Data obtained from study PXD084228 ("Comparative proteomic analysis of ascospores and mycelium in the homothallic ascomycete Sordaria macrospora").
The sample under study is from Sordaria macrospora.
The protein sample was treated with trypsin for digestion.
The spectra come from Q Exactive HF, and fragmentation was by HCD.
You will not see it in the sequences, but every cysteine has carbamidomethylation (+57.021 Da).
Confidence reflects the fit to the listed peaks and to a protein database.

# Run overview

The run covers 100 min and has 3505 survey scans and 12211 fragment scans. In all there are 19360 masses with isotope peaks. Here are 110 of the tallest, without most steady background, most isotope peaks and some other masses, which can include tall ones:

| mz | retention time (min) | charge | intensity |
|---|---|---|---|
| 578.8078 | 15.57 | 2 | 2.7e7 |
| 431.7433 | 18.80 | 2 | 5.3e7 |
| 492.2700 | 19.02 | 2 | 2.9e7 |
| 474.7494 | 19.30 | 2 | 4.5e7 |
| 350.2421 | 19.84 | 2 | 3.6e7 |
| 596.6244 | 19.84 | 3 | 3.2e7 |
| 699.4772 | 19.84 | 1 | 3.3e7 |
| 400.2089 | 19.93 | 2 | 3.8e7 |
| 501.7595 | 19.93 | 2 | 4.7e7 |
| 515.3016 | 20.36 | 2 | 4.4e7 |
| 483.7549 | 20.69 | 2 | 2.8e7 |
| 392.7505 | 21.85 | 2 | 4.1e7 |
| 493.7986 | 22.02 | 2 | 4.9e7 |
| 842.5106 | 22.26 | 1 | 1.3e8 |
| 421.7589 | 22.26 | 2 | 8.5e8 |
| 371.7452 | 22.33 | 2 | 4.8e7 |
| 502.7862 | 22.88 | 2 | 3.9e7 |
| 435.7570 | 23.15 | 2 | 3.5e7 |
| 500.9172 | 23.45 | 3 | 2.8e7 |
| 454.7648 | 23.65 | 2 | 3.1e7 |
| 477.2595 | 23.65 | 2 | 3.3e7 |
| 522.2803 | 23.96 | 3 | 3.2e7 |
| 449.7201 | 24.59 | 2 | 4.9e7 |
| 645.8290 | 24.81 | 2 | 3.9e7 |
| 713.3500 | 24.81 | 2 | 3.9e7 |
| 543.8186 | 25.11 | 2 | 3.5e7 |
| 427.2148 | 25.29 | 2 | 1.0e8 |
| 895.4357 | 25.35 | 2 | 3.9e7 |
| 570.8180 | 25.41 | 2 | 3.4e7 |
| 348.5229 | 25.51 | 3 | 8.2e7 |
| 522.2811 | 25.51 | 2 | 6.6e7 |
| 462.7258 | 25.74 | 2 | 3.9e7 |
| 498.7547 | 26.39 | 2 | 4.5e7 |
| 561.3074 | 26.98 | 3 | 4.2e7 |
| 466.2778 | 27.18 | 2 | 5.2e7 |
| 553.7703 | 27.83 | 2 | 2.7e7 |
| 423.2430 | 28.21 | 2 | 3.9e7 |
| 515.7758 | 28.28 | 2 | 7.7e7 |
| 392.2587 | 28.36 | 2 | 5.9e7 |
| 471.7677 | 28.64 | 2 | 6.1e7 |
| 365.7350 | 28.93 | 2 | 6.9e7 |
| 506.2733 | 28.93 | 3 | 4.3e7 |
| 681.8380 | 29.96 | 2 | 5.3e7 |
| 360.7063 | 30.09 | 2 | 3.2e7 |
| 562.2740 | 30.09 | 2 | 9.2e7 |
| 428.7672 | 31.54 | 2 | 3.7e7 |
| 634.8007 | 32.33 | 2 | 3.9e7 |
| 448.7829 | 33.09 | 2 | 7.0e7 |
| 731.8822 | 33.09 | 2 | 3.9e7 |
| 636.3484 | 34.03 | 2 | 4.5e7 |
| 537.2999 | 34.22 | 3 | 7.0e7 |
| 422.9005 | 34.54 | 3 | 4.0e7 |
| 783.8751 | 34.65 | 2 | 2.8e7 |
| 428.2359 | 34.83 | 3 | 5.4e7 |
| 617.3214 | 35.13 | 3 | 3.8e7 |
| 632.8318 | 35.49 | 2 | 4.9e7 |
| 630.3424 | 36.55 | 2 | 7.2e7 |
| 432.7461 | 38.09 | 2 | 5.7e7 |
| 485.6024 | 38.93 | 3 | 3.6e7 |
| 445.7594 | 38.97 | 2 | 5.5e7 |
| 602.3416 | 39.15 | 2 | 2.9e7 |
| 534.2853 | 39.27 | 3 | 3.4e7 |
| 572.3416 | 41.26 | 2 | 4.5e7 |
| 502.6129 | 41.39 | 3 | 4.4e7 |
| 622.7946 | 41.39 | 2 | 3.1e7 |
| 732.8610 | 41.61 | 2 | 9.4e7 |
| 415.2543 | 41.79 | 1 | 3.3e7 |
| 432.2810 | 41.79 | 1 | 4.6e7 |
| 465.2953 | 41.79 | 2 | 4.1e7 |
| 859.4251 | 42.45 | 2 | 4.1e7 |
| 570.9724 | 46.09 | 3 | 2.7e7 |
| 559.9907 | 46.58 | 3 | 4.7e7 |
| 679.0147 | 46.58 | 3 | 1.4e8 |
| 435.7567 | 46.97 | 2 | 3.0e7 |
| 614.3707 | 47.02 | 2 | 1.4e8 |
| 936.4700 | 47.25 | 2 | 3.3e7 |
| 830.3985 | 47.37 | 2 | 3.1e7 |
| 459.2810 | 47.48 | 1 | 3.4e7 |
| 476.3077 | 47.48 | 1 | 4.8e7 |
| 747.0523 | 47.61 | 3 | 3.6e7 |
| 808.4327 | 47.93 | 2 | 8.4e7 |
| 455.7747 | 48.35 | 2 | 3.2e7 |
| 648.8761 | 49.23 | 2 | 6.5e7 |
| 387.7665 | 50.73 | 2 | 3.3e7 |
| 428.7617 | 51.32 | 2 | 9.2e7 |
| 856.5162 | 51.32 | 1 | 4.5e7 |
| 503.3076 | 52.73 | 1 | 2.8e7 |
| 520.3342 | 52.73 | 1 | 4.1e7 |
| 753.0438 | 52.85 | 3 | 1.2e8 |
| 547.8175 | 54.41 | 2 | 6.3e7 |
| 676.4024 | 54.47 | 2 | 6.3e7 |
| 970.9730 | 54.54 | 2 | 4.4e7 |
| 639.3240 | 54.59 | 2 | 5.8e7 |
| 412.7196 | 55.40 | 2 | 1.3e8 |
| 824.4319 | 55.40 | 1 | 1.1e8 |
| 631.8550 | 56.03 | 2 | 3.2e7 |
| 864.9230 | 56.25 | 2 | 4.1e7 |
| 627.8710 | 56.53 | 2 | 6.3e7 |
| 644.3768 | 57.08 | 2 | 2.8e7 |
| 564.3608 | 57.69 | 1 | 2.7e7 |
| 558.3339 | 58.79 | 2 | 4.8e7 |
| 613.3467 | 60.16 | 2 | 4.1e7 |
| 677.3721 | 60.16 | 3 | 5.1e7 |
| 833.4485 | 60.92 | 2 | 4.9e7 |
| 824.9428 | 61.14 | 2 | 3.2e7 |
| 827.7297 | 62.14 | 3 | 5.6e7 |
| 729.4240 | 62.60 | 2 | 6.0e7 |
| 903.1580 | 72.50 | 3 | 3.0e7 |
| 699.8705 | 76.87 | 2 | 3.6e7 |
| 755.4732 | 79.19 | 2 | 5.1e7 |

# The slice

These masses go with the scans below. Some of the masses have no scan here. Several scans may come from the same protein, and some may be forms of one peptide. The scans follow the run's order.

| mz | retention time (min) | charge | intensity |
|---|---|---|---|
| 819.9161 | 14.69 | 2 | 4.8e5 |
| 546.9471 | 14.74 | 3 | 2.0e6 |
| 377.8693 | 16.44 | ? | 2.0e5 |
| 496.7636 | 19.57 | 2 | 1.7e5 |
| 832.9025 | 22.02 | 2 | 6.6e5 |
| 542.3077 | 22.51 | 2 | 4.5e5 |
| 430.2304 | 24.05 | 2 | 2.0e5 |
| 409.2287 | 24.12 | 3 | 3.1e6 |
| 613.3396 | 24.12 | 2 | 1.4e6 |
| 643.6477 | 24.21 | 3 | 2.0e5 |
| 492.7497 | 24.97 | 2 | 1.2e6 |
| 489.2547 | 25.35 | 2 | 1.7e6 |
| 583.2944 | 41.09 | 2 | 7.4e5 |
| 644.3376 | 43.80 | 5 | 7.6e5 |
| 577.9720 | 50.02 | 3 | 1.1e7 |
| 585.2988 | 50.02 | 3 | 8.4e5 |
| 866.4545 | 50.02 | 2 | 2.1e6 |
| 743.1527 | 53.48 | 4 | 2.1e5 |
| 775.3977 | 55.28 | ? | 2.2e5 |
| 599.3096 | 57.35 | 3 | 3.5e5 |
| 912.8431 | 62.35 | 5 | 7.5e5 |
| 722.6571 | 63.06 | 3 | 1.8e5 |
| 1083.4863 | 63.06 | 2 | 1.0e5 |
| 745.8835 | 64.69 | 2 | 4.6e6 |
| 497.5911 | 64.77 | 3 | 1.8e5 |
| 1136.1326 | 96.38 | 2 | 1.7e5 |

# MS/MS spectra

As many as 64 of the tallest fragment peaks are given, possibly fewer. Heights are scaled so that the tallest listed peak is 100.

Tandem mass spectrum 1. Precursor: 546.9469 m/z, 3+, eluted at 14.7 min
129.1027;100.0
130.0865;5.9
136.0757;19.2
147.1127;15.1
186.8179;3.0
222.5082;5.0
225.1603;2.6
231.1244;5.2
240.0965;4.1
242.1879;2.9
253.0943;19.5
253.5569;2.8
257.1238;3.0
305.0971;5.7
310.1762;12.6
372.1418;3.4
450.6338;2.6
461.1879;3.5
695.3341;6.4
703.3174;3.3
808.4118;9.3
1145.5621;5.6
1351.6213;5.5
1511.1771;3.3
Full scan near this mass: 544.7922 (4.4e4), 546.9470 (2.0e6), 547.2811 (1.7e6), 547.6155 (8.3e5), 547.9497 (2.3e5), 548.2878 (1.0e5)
Best hit: IKHDHAELEQQYK
Confidence: 0.99
Source protein: Hemerythrin-like domain-containing protein (SMACR_07679, A0A8S8ZVJ3)
Fragment assignments: 129.1027 = y1-H2O, 130.0865 = y1-NH3, 136.0757 = imm. Y, 147.1127 = y1, 225.1603 = b2-NH3, 242.1879 = b2, 310.1762 = y2, 461.1879 = HDHA internal, 695.3341 = y5, 808.4118 = y6, 1145.5621 = y9

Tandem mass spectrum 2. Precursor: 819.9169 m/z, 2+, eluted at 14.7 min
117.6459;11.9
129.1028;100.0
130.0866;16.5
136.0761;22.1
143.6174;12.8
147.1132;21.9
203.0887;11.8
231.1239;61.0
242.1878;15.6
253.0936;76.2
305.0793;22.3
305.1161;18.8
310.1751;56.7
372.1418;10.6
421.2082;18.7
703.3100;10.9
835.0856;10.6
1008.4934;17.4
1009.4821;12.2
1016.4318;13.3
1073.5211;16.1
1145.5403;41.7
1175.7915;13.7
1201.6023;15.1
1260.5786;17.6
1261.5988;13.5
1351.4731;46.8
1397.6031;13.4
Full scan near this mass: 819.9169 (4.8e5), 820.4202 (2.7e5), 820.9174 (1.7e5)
Same neutral mass as scan 1, at another charge and at about the same time. Shared peaks include that scan's b2, y1, y2 and y9.
Best hit: IKHDHAELEQQYK
Confidence: 0.99
Source protein: Hemerythrin-like domain-containing protein (SMACR_07679, A0A8S8ZVJ3)
Fragment assignments: 129.1028 = y1-H2O, 130.0866 = y1-NH3, 136.0761 = imm. Y, 147.1132 = y1, 242.1878 = b2, 310.1751 = y2, 421.2082 = y3-NH3, 1008.4934 = y8, 1073.5211 = b9, 1145.5403 = y9, 1201.6023 = b10, 1260.5786 = y10

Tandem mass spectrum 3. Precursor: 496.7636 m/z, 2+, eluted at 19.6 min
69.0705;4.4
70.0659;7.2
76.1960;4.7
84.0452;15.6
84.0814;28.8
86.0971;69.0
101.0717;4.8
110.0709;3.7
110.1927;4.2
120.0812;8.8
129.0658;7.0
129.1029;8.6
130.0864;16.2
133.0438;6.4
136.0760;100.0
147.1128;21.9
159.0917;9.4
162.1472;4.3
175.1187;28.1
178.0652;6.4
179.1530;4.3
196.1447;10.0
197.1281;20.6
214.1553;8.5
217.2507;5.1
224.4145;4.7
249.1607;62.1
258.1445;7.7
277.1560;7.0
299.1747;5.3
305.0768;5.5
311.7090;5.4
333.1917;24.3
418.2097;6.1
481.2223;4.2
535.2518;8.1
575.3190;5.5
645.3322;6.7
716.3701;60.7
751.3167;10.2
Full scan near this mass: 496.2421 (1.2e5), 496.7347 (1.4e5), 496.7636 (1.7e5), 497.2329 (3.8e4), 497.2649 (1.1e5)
Best hit: YIANLQDR
Confidence: 0.45
Source protein: Geranylgeranyl transferase type-2 subunit beta (SMACR_08042, A0A8S8ZRU4), if the peptide is right
Fragment assignments: 84.0452 = imm. Q-NH3, 86.0971 = imm. L/I, 101.0717 = imm. Q, 136.0760 = imm. Y, 175.1187 = y1, 249.1607 = a2, 277.1560 = b2, 418.2097 = y3, 575.3190 = b5, 645.3322 = y5, 716.3701 = y6

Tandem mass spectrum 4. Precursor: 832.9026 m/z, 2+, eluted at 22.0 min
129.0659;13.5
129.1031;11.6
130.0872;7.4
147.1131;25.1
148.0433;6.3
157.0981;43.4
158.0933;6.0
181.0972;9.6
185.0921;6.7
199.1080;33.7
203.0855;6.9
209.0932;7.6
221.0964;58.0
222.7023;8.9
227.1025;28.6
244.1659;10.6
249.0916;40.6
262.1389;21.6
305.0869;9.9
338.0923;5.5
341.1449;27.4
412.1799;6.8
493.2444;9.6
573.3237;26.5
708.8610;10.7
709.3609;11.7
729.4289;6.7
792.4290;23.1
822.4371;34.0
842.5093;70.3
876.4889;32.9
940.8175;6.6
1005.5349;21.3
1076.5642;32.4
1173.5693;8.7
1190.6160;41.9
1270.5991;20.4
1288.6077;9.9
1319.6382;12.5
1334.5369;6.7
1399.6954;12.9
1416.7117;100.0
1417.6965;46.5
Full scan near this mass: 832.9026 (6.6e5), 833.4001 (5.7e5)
Best hit: M(ox)TPENAEFRPTLDK
Confidence: 0.99
Source protein: Hemerythrin-like domain-containing protein (SMACR_07679, A0A8S8ZVJ3)
Fragment assignments: 129.1031 = y1-H2O, 130.0872 = y1-NH3, 147.1131 = y1, 181.0972 = TP-H2O internal, 185.0921 = b2-CH4SO, 199.1080 = TP internal, 209.0932 = PE-H2O internal, 221.0964 = a2, 227.1025 = PE internal, 249.0916 = b2, 262.1389 = y2, 341.1449 = PEN internal, 412.1799 = PENA internal, 573.3237 = y5, 708.8610 = y12²⁺, 709.3609 = y12²⁺+i, 729.4289 = y6, 876.4889 = y7, 1005.5349 = y8, 1076.5642 = y9, 1173.5693 = y10-NH3, 1190.6160 = y10, 1319.6382 = y11, 1399.6954 = y12-NH3, 1416.7117 = y12

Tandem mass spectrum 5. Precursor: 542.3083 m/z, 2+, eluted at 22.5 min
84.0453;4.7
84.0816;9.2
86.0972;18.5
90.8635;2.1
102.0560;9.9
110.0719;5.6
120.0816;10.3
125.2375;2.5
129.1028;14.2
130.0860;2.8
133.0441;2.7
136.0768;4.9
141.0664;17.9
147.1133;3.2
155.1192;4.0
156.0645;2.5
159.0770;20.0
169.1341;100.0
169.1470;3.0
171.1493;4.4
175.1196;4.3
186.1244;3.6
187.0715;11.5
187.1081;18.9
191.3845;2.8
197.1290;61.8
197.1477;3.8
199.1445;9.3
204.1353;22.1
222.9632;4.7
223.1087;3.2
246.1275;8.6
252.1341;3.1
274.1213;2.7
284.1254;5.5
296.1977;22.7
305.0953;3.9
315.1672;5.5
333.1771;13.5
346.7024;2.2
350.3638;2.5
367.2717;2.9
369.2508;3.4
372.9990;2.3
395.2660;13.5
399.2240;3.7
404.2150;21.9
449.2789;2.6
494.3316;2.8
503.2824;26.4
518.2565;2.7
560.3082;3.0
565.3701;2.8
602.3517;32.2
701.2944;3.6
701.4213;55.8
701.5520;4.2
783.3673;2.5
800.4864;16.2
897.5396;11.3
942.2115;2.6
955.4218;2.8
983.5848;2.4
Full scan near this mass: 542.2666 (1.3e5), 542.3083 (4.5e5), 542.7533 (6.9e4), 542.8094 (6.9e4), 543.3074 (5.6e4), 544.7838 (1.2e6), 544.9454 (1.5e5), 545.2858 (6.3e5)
Best hit: GEPVVVVAEGK
Confidence: 0.99
Source protein: Translation machinery-associated protein 20 (SMACR_03761, A0A8S8ZH57)
Fragment assignments: 84.0453 = imm. E-H2O, 84.0816 = imm. K-NH3, 102.0560 = imm. E, 129.1028 = y1-H2O, 130.0860 = y1-NH3, 147.1133 = y1, 159.0770 = a2, 186.1244 = y2-H2O, 187.0715 = b2, 187.1081 = y2-NH3, 204.1353 = y2, 284.1254 = b3, 296.1977 = PVV internal, 315.1672 = y3-H2O, 333.1771 = y3, 369.2508 = VVVA internal, 395.2660 = PVVV internal, 399.2240 = VVAE internal, 404.2150 = y4, 449.2789 = y9²⁺, 494.3316 = PVVVV internal, 503.2824 = y5, 565.3701 = PVVVVA internal, 602.3517 = y6, 701.4213 = y7, 800.4864 = y8, 897.5396 = y9

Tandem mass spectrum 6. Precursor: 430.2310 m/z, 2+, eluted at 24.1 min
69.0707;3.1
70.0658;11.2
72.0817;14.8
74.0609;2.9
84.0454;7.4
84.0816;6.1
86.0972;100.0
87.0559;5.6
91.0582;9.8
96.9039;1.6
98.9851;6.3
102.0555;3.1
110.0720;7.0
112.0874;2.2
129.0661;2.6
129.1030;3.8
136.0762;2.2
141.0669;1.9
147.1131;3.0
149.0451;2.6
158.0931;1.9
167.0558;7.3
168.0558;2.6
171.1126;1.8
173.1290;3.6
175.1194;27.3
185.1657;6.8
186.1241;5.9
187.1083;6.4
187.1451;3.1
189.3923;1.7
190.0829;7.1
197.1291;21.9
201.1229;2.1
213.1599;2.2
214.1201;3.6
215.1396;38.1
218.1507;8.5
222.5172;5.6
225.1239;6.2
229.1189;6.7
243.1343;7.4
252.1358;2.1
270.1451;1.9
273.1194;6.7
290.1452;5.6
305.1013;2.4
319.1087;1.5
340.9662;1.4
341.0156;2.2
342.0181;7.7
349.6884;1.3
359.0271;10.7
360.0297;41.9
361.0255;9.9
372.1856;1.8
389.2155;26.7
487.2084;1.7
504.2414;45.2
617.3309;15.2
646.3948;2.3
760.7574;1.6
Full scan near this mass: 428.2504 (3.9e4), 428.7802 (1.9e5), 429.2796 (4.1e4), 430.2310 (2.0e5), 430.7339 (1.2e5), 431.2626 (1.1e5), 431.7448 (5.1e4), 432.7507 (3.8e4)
Best hit: ELIDVDR
Confidence: 0.98
Source protein: Geranylgeranyl transferase type-2 subunit beta (SMACR_08042, A0A8S8ZRU4)
Fragment assignments: 72.0817 = imm. V, 84.0454 = imm. E-H2O, 86.0972 = imm. L/I, 102.0555 = a1, 112.0874 = imm. R-NH3, 158.0931 = y1-NH3, 175.1194 = y1, 201.1229 = ID-CO internal, 215.1396 = a2, 225.1239 = b2-H2O, 229.1189 = ID internal, 243.1343 = b2, 273.1194 = y2-NH3, 290.1452 = y2, 372.1856 = y3-NH3, 389.2155 = y3, 504.2414 = y4, 617.3309 = y5

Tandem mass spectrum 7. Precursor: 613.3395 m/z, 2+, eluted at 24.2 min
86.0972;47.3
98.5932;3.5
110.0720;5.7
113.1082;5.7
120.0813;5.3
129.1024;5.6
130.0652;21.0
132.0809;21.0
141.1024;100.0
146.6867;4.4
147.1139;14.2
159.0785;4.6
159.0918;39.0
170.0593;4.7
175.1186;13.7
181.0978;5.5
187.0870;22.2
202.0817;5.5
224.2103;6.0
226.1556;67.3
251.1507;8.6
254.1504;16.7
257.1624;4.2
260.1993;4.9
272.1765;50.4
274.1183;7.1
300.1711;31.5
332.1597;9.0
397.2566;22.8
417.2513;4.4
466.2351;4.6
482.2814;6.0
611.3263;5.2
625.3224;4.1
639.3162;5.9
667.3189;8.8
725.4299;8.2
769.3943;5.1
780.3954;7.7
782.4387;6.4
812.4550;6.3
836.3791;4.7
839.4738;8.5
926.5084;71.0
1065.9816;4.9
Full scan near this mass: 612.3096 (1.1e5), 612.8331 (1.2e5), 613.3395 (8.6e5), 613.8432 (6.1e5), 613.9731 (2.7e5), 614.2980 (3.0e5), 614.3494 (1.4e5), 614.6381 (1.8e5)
Best hit: LWSNLSQHIK
Confidence: 0.98
Source protein: Hemerythrin-like domain-containing protein (SMACR_07679, A0A8S8ZVJ3)
Fragment assignments: 86.0972 = imm. L/I, 110.0720 = imm. H, 129.1024 = y1-H2O, 147.1139 = y1, 159.0918 = imm. W, 202.0817 = SN internal, 251.1507 = HI internal, 260.1993 = y2, 272.1765 = a2, 274.1183 = WS internal, 300.1711 = b2, 397.2566 = y3, 725.4299 = y6, 839.4738 = y7, 926.5084 = y8

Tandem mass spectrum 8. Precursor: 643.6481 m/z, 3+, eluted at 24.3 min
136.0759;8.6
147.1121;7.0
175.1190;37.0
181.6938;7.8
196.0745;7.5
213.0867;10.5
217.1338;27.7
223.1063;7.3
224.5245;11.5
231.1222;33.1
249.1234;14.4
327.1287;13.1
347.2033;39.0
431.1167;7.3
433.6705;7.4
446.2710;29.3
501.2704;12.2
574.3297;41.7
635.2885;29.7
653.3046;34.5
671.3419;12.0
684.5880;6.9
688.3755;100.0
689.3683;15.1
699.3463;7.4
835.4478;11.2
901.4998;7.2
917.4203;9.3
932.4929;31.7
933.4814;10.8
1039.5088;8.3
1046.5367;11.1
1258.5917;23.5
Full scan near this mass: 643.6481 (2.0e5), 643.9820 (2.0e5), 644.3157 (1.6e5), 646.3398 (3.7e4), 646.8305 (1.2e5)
Best hit: EFEKHPDNPFNQVTAR
Confidence: 0.99
Source protein: DUF1014 domain protein (SMACR_00884, A0A8S8ZRQ0)
Fragment assignments: 175.1190 = y1, 213.0867 = PD internal, 249.1234 = a2, 327.1287 = PDN internal, 347.2033 = y3, 446.2710 = y4, 574.3297 = y5, 653.3046 = b5-H2O, 671.3419 = y6-NH3, 688.3755 = y6, 835.4478 = y7, 932.4929 = y8, 1046.5367 = y9

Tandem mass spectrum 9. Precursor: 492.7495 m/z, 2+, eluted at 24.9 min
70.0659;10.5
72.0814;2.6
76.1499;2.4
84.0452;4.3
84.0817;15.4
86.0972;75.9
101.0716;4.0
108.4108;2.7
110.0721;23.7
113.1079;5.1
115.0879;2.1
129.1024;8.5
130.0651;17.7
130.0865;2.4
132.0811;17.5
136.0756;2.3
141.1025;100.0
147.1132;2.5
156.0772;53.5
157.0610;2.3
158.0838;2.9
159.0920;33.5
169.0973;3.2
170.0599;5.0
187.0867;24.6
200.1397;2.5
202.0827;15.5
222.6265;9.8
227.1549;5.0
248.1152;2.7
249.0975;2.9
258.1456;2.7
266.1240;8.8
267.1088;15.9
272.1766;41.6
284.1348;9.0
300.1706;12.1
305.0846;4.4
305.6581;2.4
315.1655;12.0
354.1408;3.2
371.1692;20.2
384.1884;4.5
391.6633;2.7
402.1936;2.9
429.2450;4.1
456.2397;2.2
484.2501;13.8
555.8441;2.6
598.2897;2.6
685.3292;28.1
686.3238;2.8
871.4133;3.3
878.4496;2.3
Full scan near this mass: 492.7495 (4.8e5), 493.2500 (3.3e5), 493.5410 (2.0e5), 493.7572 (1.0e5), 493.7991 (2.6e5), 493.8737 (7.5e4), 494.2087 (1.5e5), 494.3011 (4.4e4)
Against scan 7, the neutral mass is about 241.18 Da lighter. Shared peaks include that scan's b2. Moved by the same mass: scan 7's y3 to 156.0772 (y1 here), y6 to 484.2501 (y4 here), y7 to 598.2897 (y5 here), y8 to 685.3292 (y6 here).
Best hit: LWSNLSQH
Confidence: 0.99
Source protein: Hemerythrin-like domain-containing protein (SMACR_07679, A0A8S8ZVJ3)
Fragment assignments: 84.0452 = imm. Q-NH3, 86.0972 = imm. L/I, 101.0716 = imm. Q, 110.0721 = imm. H, 156.0772 = y1, 159.0920 = imm. W, 202.0827 = SN internal, 266.1240 = y2-H2O, 267.1088 = y2-NH3, 272.1766 = a2, 284.1348 = y2, 300.1706 = b2, 315.1655 = SNL internal, 354.1408 = y3-NH3, 371.1692 = y3, 484.2501 = y4, 598.2897 = y5, 685.3292 = y6, 871.4133 = y7

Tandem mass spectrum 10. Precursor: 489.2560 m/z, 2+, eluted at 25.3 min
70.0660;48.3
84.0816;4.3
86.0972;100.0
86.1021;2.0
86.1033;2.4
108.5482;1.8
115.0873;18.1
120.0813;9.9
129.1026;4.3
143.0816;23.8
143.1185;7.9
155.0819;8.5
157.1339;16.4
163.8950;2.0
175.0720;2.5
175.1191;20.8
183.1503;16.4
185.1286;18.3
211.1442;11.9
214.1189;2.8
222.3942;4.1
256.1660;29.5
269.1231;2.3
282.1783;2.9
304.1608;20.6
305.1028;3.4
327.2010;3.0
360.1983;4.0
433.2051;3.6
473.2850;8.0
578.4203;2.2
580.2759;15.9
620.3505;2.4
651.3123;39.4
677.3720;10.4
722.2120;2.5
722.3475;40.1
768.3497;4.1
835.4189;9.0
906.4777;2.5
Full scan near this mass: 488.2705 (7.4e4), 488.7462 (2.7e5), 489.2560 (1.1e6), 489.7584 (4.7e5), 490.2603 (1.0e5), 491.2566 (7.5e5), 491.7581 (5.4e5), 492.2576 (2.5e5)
Best hit: AALAAFEER
Confidence: 0.99
Source protein: DUF1014 domain protein (SMACR_00884, A0A8S8ZRQ0)
Fragment assignments: 86.0972 = imm. L/I, 115.0873 = a2, 120.0813 = imm. F, 143.0816 = b2, 157.1339 = AL-CO internal, 175.1191 = y1, 185.1286 = AL internal, 256.1660 = b3, 304.1608 = y2, 327.2010 = b4, 433.2051 = y3, 580.2759 = y4, 651.3123 = y5, 722.3475 = y6, 835.4189 = y7, 906.4777 = y8

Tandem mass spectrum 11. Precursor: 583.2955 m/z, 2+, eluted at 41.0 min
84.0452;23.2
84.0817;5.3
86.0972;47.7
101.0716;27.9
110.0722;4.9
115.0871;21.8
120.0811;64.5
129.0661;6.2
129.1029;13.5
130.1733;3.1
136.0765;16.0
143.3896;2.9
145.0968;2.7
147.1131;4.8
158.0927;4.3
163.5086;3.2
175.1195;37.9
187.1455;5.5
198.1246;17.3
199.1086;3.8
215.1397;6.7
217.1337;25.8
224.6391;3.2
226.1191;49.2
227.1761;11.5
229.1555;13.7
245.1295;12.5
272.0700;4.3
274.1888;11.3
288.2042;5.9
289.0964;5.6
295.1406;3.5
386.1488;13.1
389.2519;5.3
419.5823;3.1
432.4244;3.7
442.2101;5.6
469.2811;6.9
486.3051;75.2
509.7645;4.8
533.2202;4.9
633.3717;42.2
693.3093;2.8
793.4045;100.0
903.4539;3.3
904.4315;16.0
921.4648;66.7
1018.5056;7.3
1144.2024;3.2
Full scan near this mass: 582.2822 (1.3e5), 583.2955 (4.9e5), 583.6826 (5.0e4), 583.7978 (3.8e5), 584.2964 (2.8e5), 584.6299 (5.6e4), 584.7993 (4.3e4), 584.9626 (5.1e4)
Best hit: FPQCFPTIR
Confidence: 0.99
Source protein: Translation machinery-associated protein 20 (SMACR_03761, A0A8S8ZH57)
Fragment assignments: 84.0452 = imm. Q-NH3, 86.0972 = imm. L/I, 101.0716 = imm. Q, 120.0811 = imm. F, 158.0927 = y1-NH3, 175.1195 = y1, 187.1455 = TI-CO internal, 198.1246 = PQ-CO internal, 199.1086 = PT internal, 215.1397 = TI internal, 217.1337 = a2, 226.1191 = PQ internal, 245.1295 = b2, 288.2042 = y2, 289.0964 = QC internal, 386.1488 = PQC internal, 389.2519 = y3, 469.2811 = y4-NH3, 486.3051 = y4, 509.7645 = y8²⁺, 533.2202 = b4, 633.3717 = y5, 793.4045 = y6, 903.4539 = y7-H2O, 904.4315 = y7-NH3, 921.4648 = y7

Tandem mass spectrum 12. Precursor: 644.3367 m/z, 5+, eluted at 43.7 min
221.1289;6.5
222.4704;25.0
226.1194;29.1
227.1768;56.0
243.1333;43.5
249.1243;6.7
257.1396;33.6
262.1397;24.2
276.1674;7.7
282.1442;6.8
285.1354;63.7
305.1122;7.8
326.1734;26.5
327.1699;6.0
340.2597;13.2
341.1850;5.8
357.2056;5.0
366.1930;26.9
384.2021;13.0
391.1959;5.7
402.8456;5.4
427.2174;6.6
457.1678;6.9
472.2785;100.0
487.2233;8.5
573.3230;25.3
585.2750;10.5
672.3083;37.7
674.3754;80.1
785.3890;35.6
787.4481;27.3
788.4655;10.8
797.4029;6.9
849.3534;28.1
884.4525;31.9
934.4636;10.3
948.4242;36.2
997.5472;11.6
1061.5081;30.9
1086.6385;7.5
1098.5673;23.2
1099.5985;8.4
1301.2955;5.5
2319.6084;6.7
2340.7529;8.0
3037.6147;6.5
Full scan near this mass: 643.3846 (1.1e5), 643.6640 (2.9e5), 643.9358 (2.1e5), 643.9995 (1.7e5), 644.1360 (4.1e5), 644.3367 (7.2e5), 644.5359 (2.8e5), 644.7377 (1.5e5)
Best hit: HFVPTQSHPSAPDKPPYETAAGLLTTPLDK with an M+2 precursor
Confidence: 0.90
Source protein: Hemerythrin-like domain-containing protein (SMACR_07679, A0A8S8ZVJ3)
Fragment assignments: 227.1768 = LL internal, 257.1396 = a2, 262.1397 = y2, 285.1354 = b2, 326.1734 = PLD internal, 327.1699 = PTQ internal, 341.1850 = PDK internal, 366.1930 = b3-H2O, 384.2021 = b3, 427.2174 = TPLD internal, 472.2785 = y4, 487.2233 = PPYE internal, 573.3230 = y5, 674.3754 = y6, 787.4481 = y7, 797.4029 = b7, 934.4636 = b8

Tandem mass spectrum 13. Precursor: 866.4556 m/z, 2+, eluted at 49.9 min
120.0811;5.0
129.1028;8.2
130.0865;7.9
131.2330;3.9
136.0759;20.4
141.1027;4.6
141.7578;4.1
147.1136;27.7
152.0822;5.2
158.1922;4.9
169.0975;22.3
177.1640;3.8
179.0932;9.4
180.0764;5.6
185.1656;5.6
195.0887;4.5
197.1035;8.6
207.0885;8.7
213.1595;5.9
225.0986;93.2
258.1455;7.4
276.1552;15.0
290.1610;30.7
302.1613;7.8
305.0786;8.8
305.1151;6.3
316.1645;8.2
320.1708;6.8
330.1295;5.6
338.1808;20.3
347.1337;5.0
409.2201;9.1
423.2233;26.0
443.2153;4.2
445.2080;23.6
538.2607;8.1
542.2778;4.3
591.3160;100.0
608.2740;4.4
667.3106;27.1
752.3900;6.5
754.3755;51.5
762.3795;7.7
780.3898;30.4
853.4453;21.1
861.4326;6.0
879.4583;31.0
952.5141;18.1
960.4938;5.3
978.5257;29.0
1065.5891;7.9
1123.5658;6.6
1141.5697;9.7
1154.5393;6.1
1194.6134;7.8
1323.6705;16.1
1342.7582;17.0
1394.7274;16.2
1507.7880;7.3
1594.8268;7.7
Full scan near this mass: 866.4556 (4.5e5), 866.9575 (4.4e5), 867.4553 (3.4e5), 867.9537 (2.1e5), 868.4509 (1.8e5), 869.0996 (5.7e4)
Best hit: HSIAEEIVVYPAFEK
Confidence: 0.99
Source protein: Hemerythrin-like domain-containing protein (SMACR_07679, A0A8S8ZVJ3)
Fragment assignments: 120.0811 = imm. F, 129.1028 = y1-H2O, 130.0865 = y1-NH3, 136.0759 = imm. Y, 141.1027 = PA-CO internal, 147.1136 = y1, 169.0975 = PA internal, 185.1656 = IV-CO internal, 197.1035 = a2, 207.0885 = b2-H2O, 213.1595 = IV internal, 225.0986 = b2, 258.1455 = y2-H2O, 276.1552 = y2, 316.1645 = PAF internal, 320.1708 = b3-H2O, 330.1295 = AEE internal, 338.1808 = b3, 409.2201 = b4, 423.2233 = y3, 443.2153 = IAEE internal, 445.2080 = PAFE internal, 538.2607 = b5, 591.3160 = y5, 667.3106 = b6, 752.3900 = a7, 754.3755 = y6, 762.3795 = b7-H2O, 780.3898 = b7, 853.4453 = y7, 879.4583 = b8, 952.5141 = y8, 978.5257 = b9, 1065.5891 = y9, 1123.5658 = b10-H2O, 1323.6705 = y11, 1394.7274 = y12, 1507.7880 = y13, 1594.8268 = y14

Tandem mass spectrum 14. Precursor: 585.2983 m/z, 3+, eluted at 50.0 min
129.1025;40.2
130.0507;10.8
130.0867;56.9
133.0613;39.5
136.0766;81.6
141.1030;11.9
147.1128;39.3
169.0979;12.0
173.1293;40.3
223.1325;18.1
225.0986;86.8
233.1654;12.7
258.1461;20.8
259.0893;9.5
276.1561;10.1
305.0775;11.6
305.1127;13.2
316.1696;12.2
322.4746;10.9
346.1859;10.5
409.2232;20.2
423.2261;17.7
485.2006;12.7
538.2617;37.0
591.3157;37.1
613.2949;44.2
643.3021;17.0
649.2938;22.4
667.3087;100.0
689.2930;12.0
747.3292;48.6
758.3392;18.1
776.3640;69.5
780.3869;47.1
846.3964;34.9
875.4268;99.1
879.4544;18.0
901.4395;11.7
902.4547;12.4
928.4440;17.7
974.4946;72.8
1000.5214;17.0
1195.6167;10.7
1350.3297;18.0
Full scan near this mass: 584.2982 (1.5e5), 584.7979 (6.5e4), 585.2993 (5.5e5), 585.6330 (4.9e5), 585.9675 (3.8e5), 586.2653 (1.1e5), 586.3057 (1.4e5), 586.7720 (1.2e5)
Best hit: no peptide assigned

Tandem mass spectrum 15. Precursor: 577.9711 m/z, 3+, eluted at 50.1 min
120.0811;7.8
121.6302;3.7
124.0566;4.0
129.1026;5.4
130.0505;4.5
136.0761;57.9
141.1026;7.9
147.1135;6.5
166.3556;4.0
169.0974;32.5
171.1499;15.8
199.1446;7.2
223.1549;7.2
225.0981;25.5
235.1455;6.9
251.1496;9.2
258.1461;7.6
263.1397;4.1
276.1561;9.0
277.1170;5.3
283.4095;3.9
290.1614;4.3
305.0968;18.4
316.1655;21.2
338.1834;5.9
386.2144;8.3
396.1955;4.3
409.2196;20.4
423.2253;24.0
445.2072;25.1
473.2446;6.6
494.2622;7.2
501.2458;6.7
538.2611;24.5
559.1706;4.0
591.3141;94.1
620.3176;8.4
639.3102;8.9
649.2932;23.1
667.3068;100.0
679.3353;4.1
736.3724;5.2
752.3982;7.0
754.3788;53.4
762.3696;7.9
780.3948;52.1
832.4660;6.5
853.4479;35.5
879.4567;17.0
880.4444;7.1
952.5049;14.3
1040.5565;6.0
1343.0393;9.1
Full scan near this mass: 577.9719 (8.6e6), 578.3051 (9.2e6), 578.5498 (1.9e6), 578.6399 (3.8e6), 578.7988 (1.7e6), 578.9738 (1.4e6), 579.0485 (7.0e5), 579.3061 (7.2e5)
Same neutral mass as scan 13, at another charge and at about the same time. The peaks in common include that scan's b8, y1, y2, y3, y5, y6, y7 and y8.
Best hit: HSIAEEIVVYPAFEK
Confidence: 0.99
Source protein: Hemerythrin-like domain-containing protein (SMACR_07679, A0A8S8ZVJ3)
Fragment assignments: 120.0811 = imm. F, 129.1026 = y1-H2O, 136.0761 = imm. Y, 141.1026 = PA-CO internal, 147.1135 = y1, 169.0974 = PA internal, 171.1499 = VV-CO internal, 199.1446 = VV internal, 225.0981 = b2, 235.1455 = VY-CO internal, 258.1461 = y2-H2O, 263.1397 = VY internal, 276.1561 = y2, 277.1170 = FE internal, 316.1655 = PAF internal, 338.1834 = b3, 409.2196 = b4, 423.2253 = y3, 445.2072 = PAFE internal, 494.2622 = y4, 538.2611 = b5, 591.3141 = y5, 639.3102 = a6, 649.2932 = b6-H2O, 667.3068 = b6, 736.3724 = y6-H2O, 752.3982 = a7, 754.3788 = y6, 780.3948 = b7, 853.4479 = y7, 879.4567 = b8, 952.5049 = y8

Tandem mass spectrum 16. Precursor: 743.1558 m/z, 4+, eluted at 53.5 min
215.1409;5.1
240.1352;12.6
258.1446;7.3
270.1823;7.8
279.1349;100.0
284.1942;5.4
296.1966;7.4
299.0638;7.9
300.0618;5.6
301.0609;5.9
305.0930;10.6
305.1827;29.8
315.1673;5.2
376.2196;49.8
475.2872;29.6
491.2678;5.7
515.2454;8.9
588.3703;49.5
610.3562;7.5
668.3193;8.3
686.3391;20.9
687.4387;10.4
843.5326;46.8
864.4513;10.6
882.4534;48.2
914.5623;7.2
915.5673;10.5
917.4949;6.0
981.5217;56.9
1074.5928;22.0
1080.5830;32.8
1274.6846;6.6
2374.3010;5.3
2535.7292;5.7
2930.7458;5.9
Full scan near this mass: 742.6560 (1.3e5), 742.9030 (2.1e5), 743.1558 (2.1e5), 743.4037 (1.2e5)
Best hit: ELEKGEPVVVVAEGKEEACAVGVLVAGTK with an M+2 precursor
Confidence: 0.90
Source protein: Translation machinery-associated protein 20 (SMACR_03761, A0A8S8ZH57)
Fragment assignments: 215.1409 = a2, 240.1352 = EK-H2O internal, 258.1446 = EK internal, 270.1823 = VVA internal, 284.1942 = LVA internal, 296.1966 = PVV internal, 305.1827 = y3, 315.1673 = EKG internal, 376.2196 = y4, 475.2872 = y5, 491.2678 = b9²⁺, 588.3703 = y6, 668.3193 = b6-H2O, 686.3391 = b6, 687.4387 = y7, 843.5326 = y9, 864.4513 = b8-H2O, 882.4534 = b8, 914.5623 = y10, 915.5673 = y10+i, 981.5217 = b9, 1074.5928 = y11, 1080.5830 = b10, 1274.6846 = y13

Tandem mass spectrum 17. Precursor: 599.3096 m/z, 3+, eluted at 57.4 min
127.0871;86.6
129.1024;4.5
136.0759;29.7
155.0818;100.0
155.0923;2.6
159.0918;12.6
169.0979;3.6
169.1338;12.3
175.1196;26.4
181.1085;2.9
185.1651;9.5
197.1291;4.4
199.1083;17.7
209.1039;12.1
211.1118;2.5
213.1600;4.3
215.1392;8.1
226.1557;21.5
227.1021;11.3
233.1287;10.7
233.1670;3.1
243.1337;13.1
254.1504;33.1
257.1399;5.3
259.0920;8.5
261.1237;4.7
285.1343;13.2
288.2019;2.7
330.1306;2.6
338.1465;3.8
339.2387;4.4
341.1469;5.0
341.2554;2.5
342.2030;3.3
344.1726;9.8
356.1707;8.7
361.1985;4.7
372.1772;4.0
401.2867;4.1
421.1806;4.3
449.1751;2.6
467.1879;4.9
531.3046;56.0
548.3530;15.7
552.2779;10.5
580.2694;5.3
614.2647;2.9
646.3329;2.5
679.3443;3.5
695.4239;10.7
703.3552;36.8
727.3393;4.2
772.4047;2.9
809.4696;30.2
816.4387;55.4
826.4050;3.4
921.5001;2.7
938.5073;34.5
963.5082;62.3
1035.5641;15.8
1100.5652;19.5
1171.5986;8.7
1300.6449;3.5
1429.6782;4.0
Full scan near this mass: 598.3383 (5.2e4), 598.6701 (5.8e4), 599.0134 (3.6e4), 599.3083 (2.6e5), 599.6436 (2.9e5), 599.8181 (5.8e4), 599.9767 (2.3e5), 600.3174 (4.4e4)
Best hit: GPVIEEAHFLGDGLWR
Confidence: 0.99
Source protein: Translation machinery-associated protein 20 (SMACR_03761, A0A8S8ZH57)
Fragment assignments: 127.0871 = a2, 155.0818 = b2, 159.0918 = imm. W, 169.1338 = PV-CO internal, 175.1196 = y1, 181.1085 = AH-CO internal, 185.1651 = VI-CO internal, 197.1291 = PV internal, 209.1039 = AH internal, 213.1600 = VI internal, 215.1392 = IE-CO internal, 226.1557 = a3, 243.1337 = IE internal, 254.1504 = b3, 257.1399 = HF-CO internal, 259.0920 = EE internal, 285.1343 = HF internal, 330.1306 = EEA internal, 338.1465 = EAH internal, 342.2030 = VIE internal, 344.1726 = y2-NH3, 356.1707 = AHF internal, 361.1985 = y2, 372.1772 = IEE internal, 467.1879 = EEAH internal, 531.3046 = y4, 646.3329 = y5, 703.3552 = y6, 816.4387 = y7, 963.5082 = y8, 1100.5652 = y9, 1171.5986 = y10, 1300.6449 = y11, 1429.6782 = y12

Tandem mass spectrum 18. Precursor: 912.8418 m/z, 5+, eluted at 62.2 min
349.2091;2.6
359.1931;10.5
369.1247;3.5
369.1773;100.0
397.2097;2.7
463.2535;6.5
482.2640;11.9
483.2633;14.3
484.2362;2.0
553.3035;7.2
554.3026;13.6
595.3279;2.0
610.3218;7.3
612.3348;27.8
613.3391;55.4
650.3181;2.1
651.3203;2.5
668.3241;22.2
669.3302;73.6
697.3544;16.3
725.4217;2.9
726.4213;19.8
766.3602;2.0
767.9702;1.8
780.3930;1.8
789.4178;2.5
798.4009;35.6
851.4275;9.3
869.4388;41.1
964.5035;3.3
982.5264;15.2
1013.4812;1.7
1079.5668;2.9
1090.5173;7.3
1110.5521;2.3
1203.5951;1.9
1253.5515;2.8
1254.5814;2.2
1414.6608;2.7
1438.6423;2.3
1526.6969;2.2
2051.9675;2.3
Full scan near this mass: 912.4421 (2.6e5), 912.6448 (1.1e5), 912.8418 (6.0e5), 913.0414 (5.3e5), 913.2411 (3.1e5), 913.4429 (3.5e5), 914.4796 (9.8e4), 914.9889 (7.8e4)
Best hit: LWSNLSQHIKEEENDDLPALEQHIDADYSGQLATSFNTTK with an M+2 precursor
Confidence: 0.75
Other possibilities: LWSNLSQHIKEEENDDLPALEQ(deam)HIDADYSGQLATSFNTTK with an M+1 precursor (confidence 0.05)
The extra dalton could be deamidation or an isotope peak.
Source protein: Hemerythrin-like domain-containing protein (SMACR_07679, A0A8S8ZVJ3), if the peptide is right
Fragment assignments, taking the likeliest candidate: 349.2091 = y3, 397.2097 = DLPA internal, 463.2535 = y4, 595.3279 = b10-H2O²⁺, 610.3218 = y5, 697.3544 = y6, 780.3930 = y7-H2O, 798.4009 = y7, 851.4275 = y8-H2O, 869.4388 = y8, 982.5264 = y9, 1079.5668 = b9, 2051.9675 = b17

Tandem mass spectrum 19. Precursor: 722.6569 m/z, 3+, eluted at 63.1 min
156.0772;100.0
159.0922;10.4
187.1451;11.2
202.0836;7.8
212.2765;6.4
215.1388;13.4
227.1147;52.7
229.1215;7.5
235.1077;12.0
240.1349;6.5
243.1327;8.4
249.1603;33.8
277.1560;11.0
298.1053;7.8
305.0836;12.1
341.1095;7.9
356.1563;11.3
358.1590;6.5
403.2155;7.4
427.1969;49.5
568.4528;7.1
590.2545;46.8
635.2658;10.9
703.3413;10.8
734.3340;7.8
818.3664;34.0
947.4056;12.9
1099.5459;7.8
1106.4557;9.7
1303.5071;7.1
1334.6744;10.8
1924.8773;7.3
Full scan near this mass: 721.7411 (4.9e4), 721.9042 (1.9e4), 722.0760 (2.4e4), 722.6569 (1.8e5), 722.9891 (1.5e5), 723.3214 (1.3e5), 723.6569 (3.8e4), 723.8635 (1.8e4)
Best hit: YIENDVEADGLEDLYAEAH
Confidence: 0.99
Source protein: Large ribosomal subunit protein uL18 C-terminal eukaryotes domain-containing protein (SMACR_05557, A0A8S8ZYM3)
Fragment assignments: 156.0772 = y1, 215.1388 = IE-CO internal, 227.1147 = y2, 235.1077 = YA internal, 243.1327 = IE internal, 249.1603 = a2, 277.1560 = b2, 356.1563 = y3, 358.1590 = LED internal, 427.1969 = y4, 590.2545 = y5, 635.2658 = b5, 703.3413 = y6, 734.3340 = b6, 818.3664 = y7, 947.4056 = y8, 1106.4557 = b10

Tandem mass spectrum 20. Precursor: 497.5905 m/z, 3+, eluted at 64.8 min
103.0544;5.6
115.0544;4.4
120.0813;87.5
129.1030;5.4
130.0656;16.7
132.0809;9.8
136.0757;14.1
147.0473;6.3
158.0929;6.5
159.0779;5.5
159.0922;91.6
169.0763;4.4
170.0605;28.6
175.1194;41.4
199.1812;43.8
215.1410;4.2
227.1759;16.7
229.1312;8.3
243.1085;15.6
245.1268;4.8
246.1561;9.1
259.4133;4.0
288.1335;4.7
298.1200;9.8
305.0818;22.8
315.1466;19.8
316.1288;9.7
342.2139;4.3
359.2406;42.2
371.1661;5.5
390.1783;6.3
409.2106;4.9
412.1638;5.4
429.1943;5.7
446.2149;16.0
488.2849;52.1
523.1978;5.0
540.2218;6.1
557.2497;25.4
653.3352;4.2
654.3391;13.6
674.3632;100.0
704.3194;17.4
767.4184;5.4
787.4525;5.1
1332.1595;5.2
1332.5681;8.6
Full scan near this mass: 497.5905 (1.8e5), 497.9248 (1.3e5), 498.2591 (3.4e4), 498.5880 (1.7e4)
Best hit: WQNQFIWELAR
Confidence: 0.99
Source protein: Hemerythrin-like domain-containing protein (SMACR_07679, A0A8S8ZVJ3)
Fragment assignments: 120.0813 = imm. F, 158.0929 = y1-NH3, 159.0922 = imm. W, 175.1194 = y1, 229.1312 = y2-NH3, 243.1085 = QN internal, 246.1561 = y2, 288.1335 = WE-CO internal, 298.1200 = b2-NH3, 315.1466 = b2, 316.1288 = WE internal, 342.2139 = y3-NH3, 359.2406 = y3, 371.1661 = QNQ internal, 390.1783 = NQF internal, 412.1638 = b3-NH3, 429.1943 = b3, 488.2849 = y4, 540.2218 = b4-NH3, 557.2497 = b4, 674.3632 = y5, 704.3194 = b5, 787.4525 = y6

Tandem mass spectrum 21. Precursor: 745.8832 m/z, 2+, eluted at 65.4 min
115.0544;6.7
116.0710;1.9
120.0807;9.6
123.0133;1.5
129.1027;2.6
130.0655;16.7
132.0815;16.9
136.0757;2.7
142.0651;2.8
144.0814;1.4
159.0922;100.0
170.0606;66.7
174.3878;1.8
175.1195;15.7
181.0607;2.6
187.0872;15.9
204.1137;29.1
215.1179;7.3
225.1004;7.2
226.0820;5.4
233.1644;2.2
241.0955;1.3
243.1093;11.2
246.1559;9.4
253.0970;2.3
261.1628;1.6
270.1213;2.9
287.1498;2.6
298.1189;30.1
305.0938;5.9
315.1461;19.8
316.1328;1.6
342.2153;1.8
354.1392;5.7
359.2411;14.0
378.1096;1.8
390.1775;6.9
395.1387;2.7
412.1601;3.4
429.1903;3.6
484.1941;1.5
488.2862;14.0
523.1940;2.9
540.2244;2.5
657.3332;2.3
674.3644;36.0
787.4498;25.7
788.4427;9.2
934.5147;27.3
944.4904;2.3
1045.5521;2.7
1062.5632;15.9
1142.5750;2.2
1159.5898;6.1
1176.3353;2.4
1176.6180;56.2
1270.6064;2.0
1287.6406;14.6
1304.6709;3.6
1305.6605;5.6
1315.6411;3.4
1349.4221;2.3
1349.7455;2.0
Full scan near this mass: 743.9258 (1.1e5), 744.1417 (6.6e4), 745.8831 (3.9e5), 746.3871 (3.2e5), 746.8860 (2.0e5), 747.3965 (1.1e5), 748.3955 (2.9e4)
The same neutral mass as scan 20, in a different charge state. Recurring here: that scan's b2, b3, y1, y2, y3, y4, y5 and y6.
Best hit: WQNQFIWELAR
Confidence: 0.99
Source protein: Hemerythrin-like domain-containing protein (SMACR_07679, A0A8S8ZVJ3)
Fragment assignments: 120.0807 = imm. F, 159.0922 = imm. W, 175.1195 = y1, 233.1644 = FI-CO internal, 243.1093 = QN internal, 246.1559 = y2, 261.1628 = FI internal, 287.1498 = a2, 298.1189 = b2-NH3, 315.1461 = b2, 316.1328 = WE internal, 342.2153 = y3-NH3, 359.2411 = y3, 390.1775 = NQF internal, 412.1601 = b3-NH3, 429.1903 = b3, 488.2862 = y4, 540.2244 = b4-NH3, 657.3332 = y5-NH3, 674.3644 = y5, 787.4498 = y6, 934.5147 = y7, 1045.5521 = y8-NH3, 1062.5632 = y8, 1159.5898 = y9-NH3, 1176.6180 = y9, 1287.6406 = y10-NH3, 1304.6709 = y10

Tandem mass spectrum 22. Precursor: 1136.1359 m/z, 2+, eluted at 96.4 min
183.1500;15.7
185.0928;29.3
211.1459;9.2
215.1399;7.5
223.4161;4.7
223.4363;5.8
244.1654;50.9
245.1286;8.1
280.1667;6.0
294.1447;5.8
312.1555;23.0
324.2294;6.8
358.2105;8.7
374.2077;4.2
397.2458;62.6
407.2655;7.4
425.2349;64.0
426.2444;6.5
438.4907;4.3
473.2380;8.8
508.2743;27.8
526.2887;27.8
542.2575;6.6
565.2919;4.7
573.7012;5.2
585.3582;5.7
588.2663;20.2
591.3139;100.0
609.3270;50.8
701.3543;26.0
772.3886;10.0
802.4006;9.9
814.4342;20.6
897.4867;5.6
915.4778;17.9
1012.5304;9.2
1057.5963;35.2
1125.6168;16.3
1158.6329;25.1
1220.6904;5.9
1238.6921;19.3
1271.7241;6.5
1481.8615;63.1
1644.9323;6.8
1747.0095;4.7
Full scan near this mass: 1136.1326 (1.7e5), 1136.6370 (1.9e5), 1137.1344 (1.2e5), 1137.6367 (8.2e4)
Best hit: (pyro)-QSLLTTYPLLTPFIDDIIPK
Confidence: 0.99
Source protein: Translation machinery-associated protein 20 (SMACR_03761, A0A8S8ZH57)
Fragment assignments: 183.1500 = PL-CO internal, 211.1459 = PL internal, 215.1399 = LT internal, 244.1654 = y2, 245.1286 = PF internal, 294.1447 = b3-H2O, 312.1555 = b3, 324.2294 = PLL internal, 358.2105 = PFI internal, 374.2077 = YPL internal, 397.2458 = a4, 425.2349 = b4, 473.2380 = PFID internal, 508.2743 = b5-H2O, 526.2887 = b5, 585.3582 = y5, 588.2663 = PFIDD internal, 609.3270 = b6-H2O, 701.3543 = PFIDDI internal, 772.3886 = b7-H2O, 1057.5963 = y9, 1158.6329 = y10, 1271.7241 = y11, 1481.8615 = y13, 1644.9323 = y14

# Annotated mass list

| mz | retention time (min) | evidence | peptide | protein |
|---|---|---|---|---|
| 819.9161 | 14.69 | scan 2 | IKHDHAELEQQYK | Hemerythrin-like domain-containing protein (A0A8S8ZVJ3) |
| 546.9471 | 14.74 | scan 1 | IKHDHAELEQQYK | Hemerythrin-like domain-containing protein (A0A8S8ZVJ3) |
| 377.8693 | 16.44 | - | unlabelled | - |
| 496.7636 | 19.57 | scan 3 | YIANLQDR (only a guess) | Geranylgeranyl transferase type-2 subunit beta (A0A8S8ZRU4), if the peptide is right |
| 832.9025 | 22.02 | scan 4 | M(ox)TPENAEFRPTLDK | Hemerythrin-like domain-containing protein (A0A8S8ZVJ3) |
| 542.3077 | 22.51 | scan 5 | GEPVVVVAEGK | Translation machinery-associated protein 20 (A0A8S8ZH57) |
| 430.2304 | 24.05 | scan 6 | ELIDVDR | Geranylgeranyl transferase type-2 subunit beta (A0A8S8ZRU4) |
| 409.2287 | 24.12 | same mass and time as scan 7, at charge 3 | LWSNLSQHIK | Hemerythrin-like domain-containing protein (A0A8S8ZVJ3) |
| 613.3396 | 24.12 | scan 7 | LWSNLSQHIK | Hemerythrin-like domain-containing protein (A0A8S8ZVJ3) |
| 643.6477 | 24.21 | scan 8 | EFEKHPDNPFNQVTAR | DUF1014 domain protein (A0A8S8ZRQ0) |
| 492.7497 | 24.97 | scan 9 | LWSNLSQH | Hemerythrin-like domain-containing protein (A0A8S8ZVJ3) |
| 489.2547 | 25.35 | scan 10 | AALAAFEER | DUF1014 domain protein (A0A8S8ZRQ0) |
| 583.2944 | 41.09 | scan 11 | FPQCFPTIR | Translation machinery-associated protein 20 (A0A8S8ZH57) |
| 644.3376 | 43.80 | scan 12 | HFVPTQSHPSAPDKPPYETAAGLLTTPLDK with an M+2 precursor | Hemerythrin-like domain-containing protein (A0A8S8ZVJ3) |
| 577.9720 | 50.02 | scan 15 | HSIAEEIVVYPAFEK | Hemerythrin-like domain-containing protein (A0A8S8ZVJ3) |
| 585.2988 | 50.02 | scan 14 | unlabelled | - |
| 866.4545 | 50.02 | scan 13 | HSIAEEIVVYPAFEK | Hemerythrin-like domain-containing protein (A0A8S8ZVJ3) |
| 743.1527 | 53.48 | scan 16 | ELEKGEPVVVVAEGKEEACAVGVLVAGTK with an M+2 precursor | Translation machinery-associated protein 20 (A0A8S8ZH57) |
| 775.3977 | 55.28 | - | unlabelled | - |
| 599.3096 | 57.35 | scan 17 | GPVIEEAHFLGDGLWR | Translation machinery-associated protein 20 (A0A8S8ZH57) |
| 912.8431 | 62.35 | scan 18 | LWSNLSQHIKEEENDDLPALEQHIDADYSGQLATSFNTTK with an M+2 precursor (uncertain) | Hemerythrin-like domain-containing protein (A0A8S8ZVJ3), if the peptide is right |
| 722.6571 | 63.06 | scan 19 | YIENDVEADGLEDLYAEAH | Large ribosomal subunit protein uL18 C-terminal eukaryotes domain-containing protein (A0A8S8ZYM3) |
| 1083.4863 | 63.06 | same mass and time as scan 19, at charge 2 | YIENDVEADGLEDLYAEAH | Large ribosomal subunit protein uL18 C-terminal eukaryotes domain-containing protein (A0A8S8ZYM3) |
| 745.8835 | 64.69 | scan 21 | WQNQFIWELAR | Hemerythrin-like domain-containing protein (A0A8S8ZVJ3) |
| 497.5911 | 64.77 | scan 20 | WQNQFIWELAR | Hemerythrin-like domain-containing protein (A0A8S8ZVJ3) |
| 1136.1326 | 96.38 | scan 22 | (pyro)-QSLLTTYPLLTPFIDDIIPK | Translation machinery-associated protein 20 (A0A8S8ZH57) |

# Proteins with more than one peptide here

- Scans 1, 2, 4, 7, 9, 12, 13, 15, 20 and 21: 7 peptides of Hemerythrin-like domain-containing protein (SMACR_07679, A0A8S8ZVJ3). These scans cover residues 53-65, 79-104, 133-156 and 187-216 of its 231 residues. Scan 18 may belong here too.
- Scans 5, 11, 16, 17 and 22: 5 peptides of Translation machinery-associated protein 20 (SMACR_03761, A0A8S8ZH57). These scans cover residues 24-43, 90-98, 163-191 and 199-214 of its 218 residues.
- Scans 8 and 10: 2 peptides of DUF1014 domain protein (SMACR_00884, A0A8S8ZRQ0). These scans cover residues 149-157 and 183-198 of its 225 residues.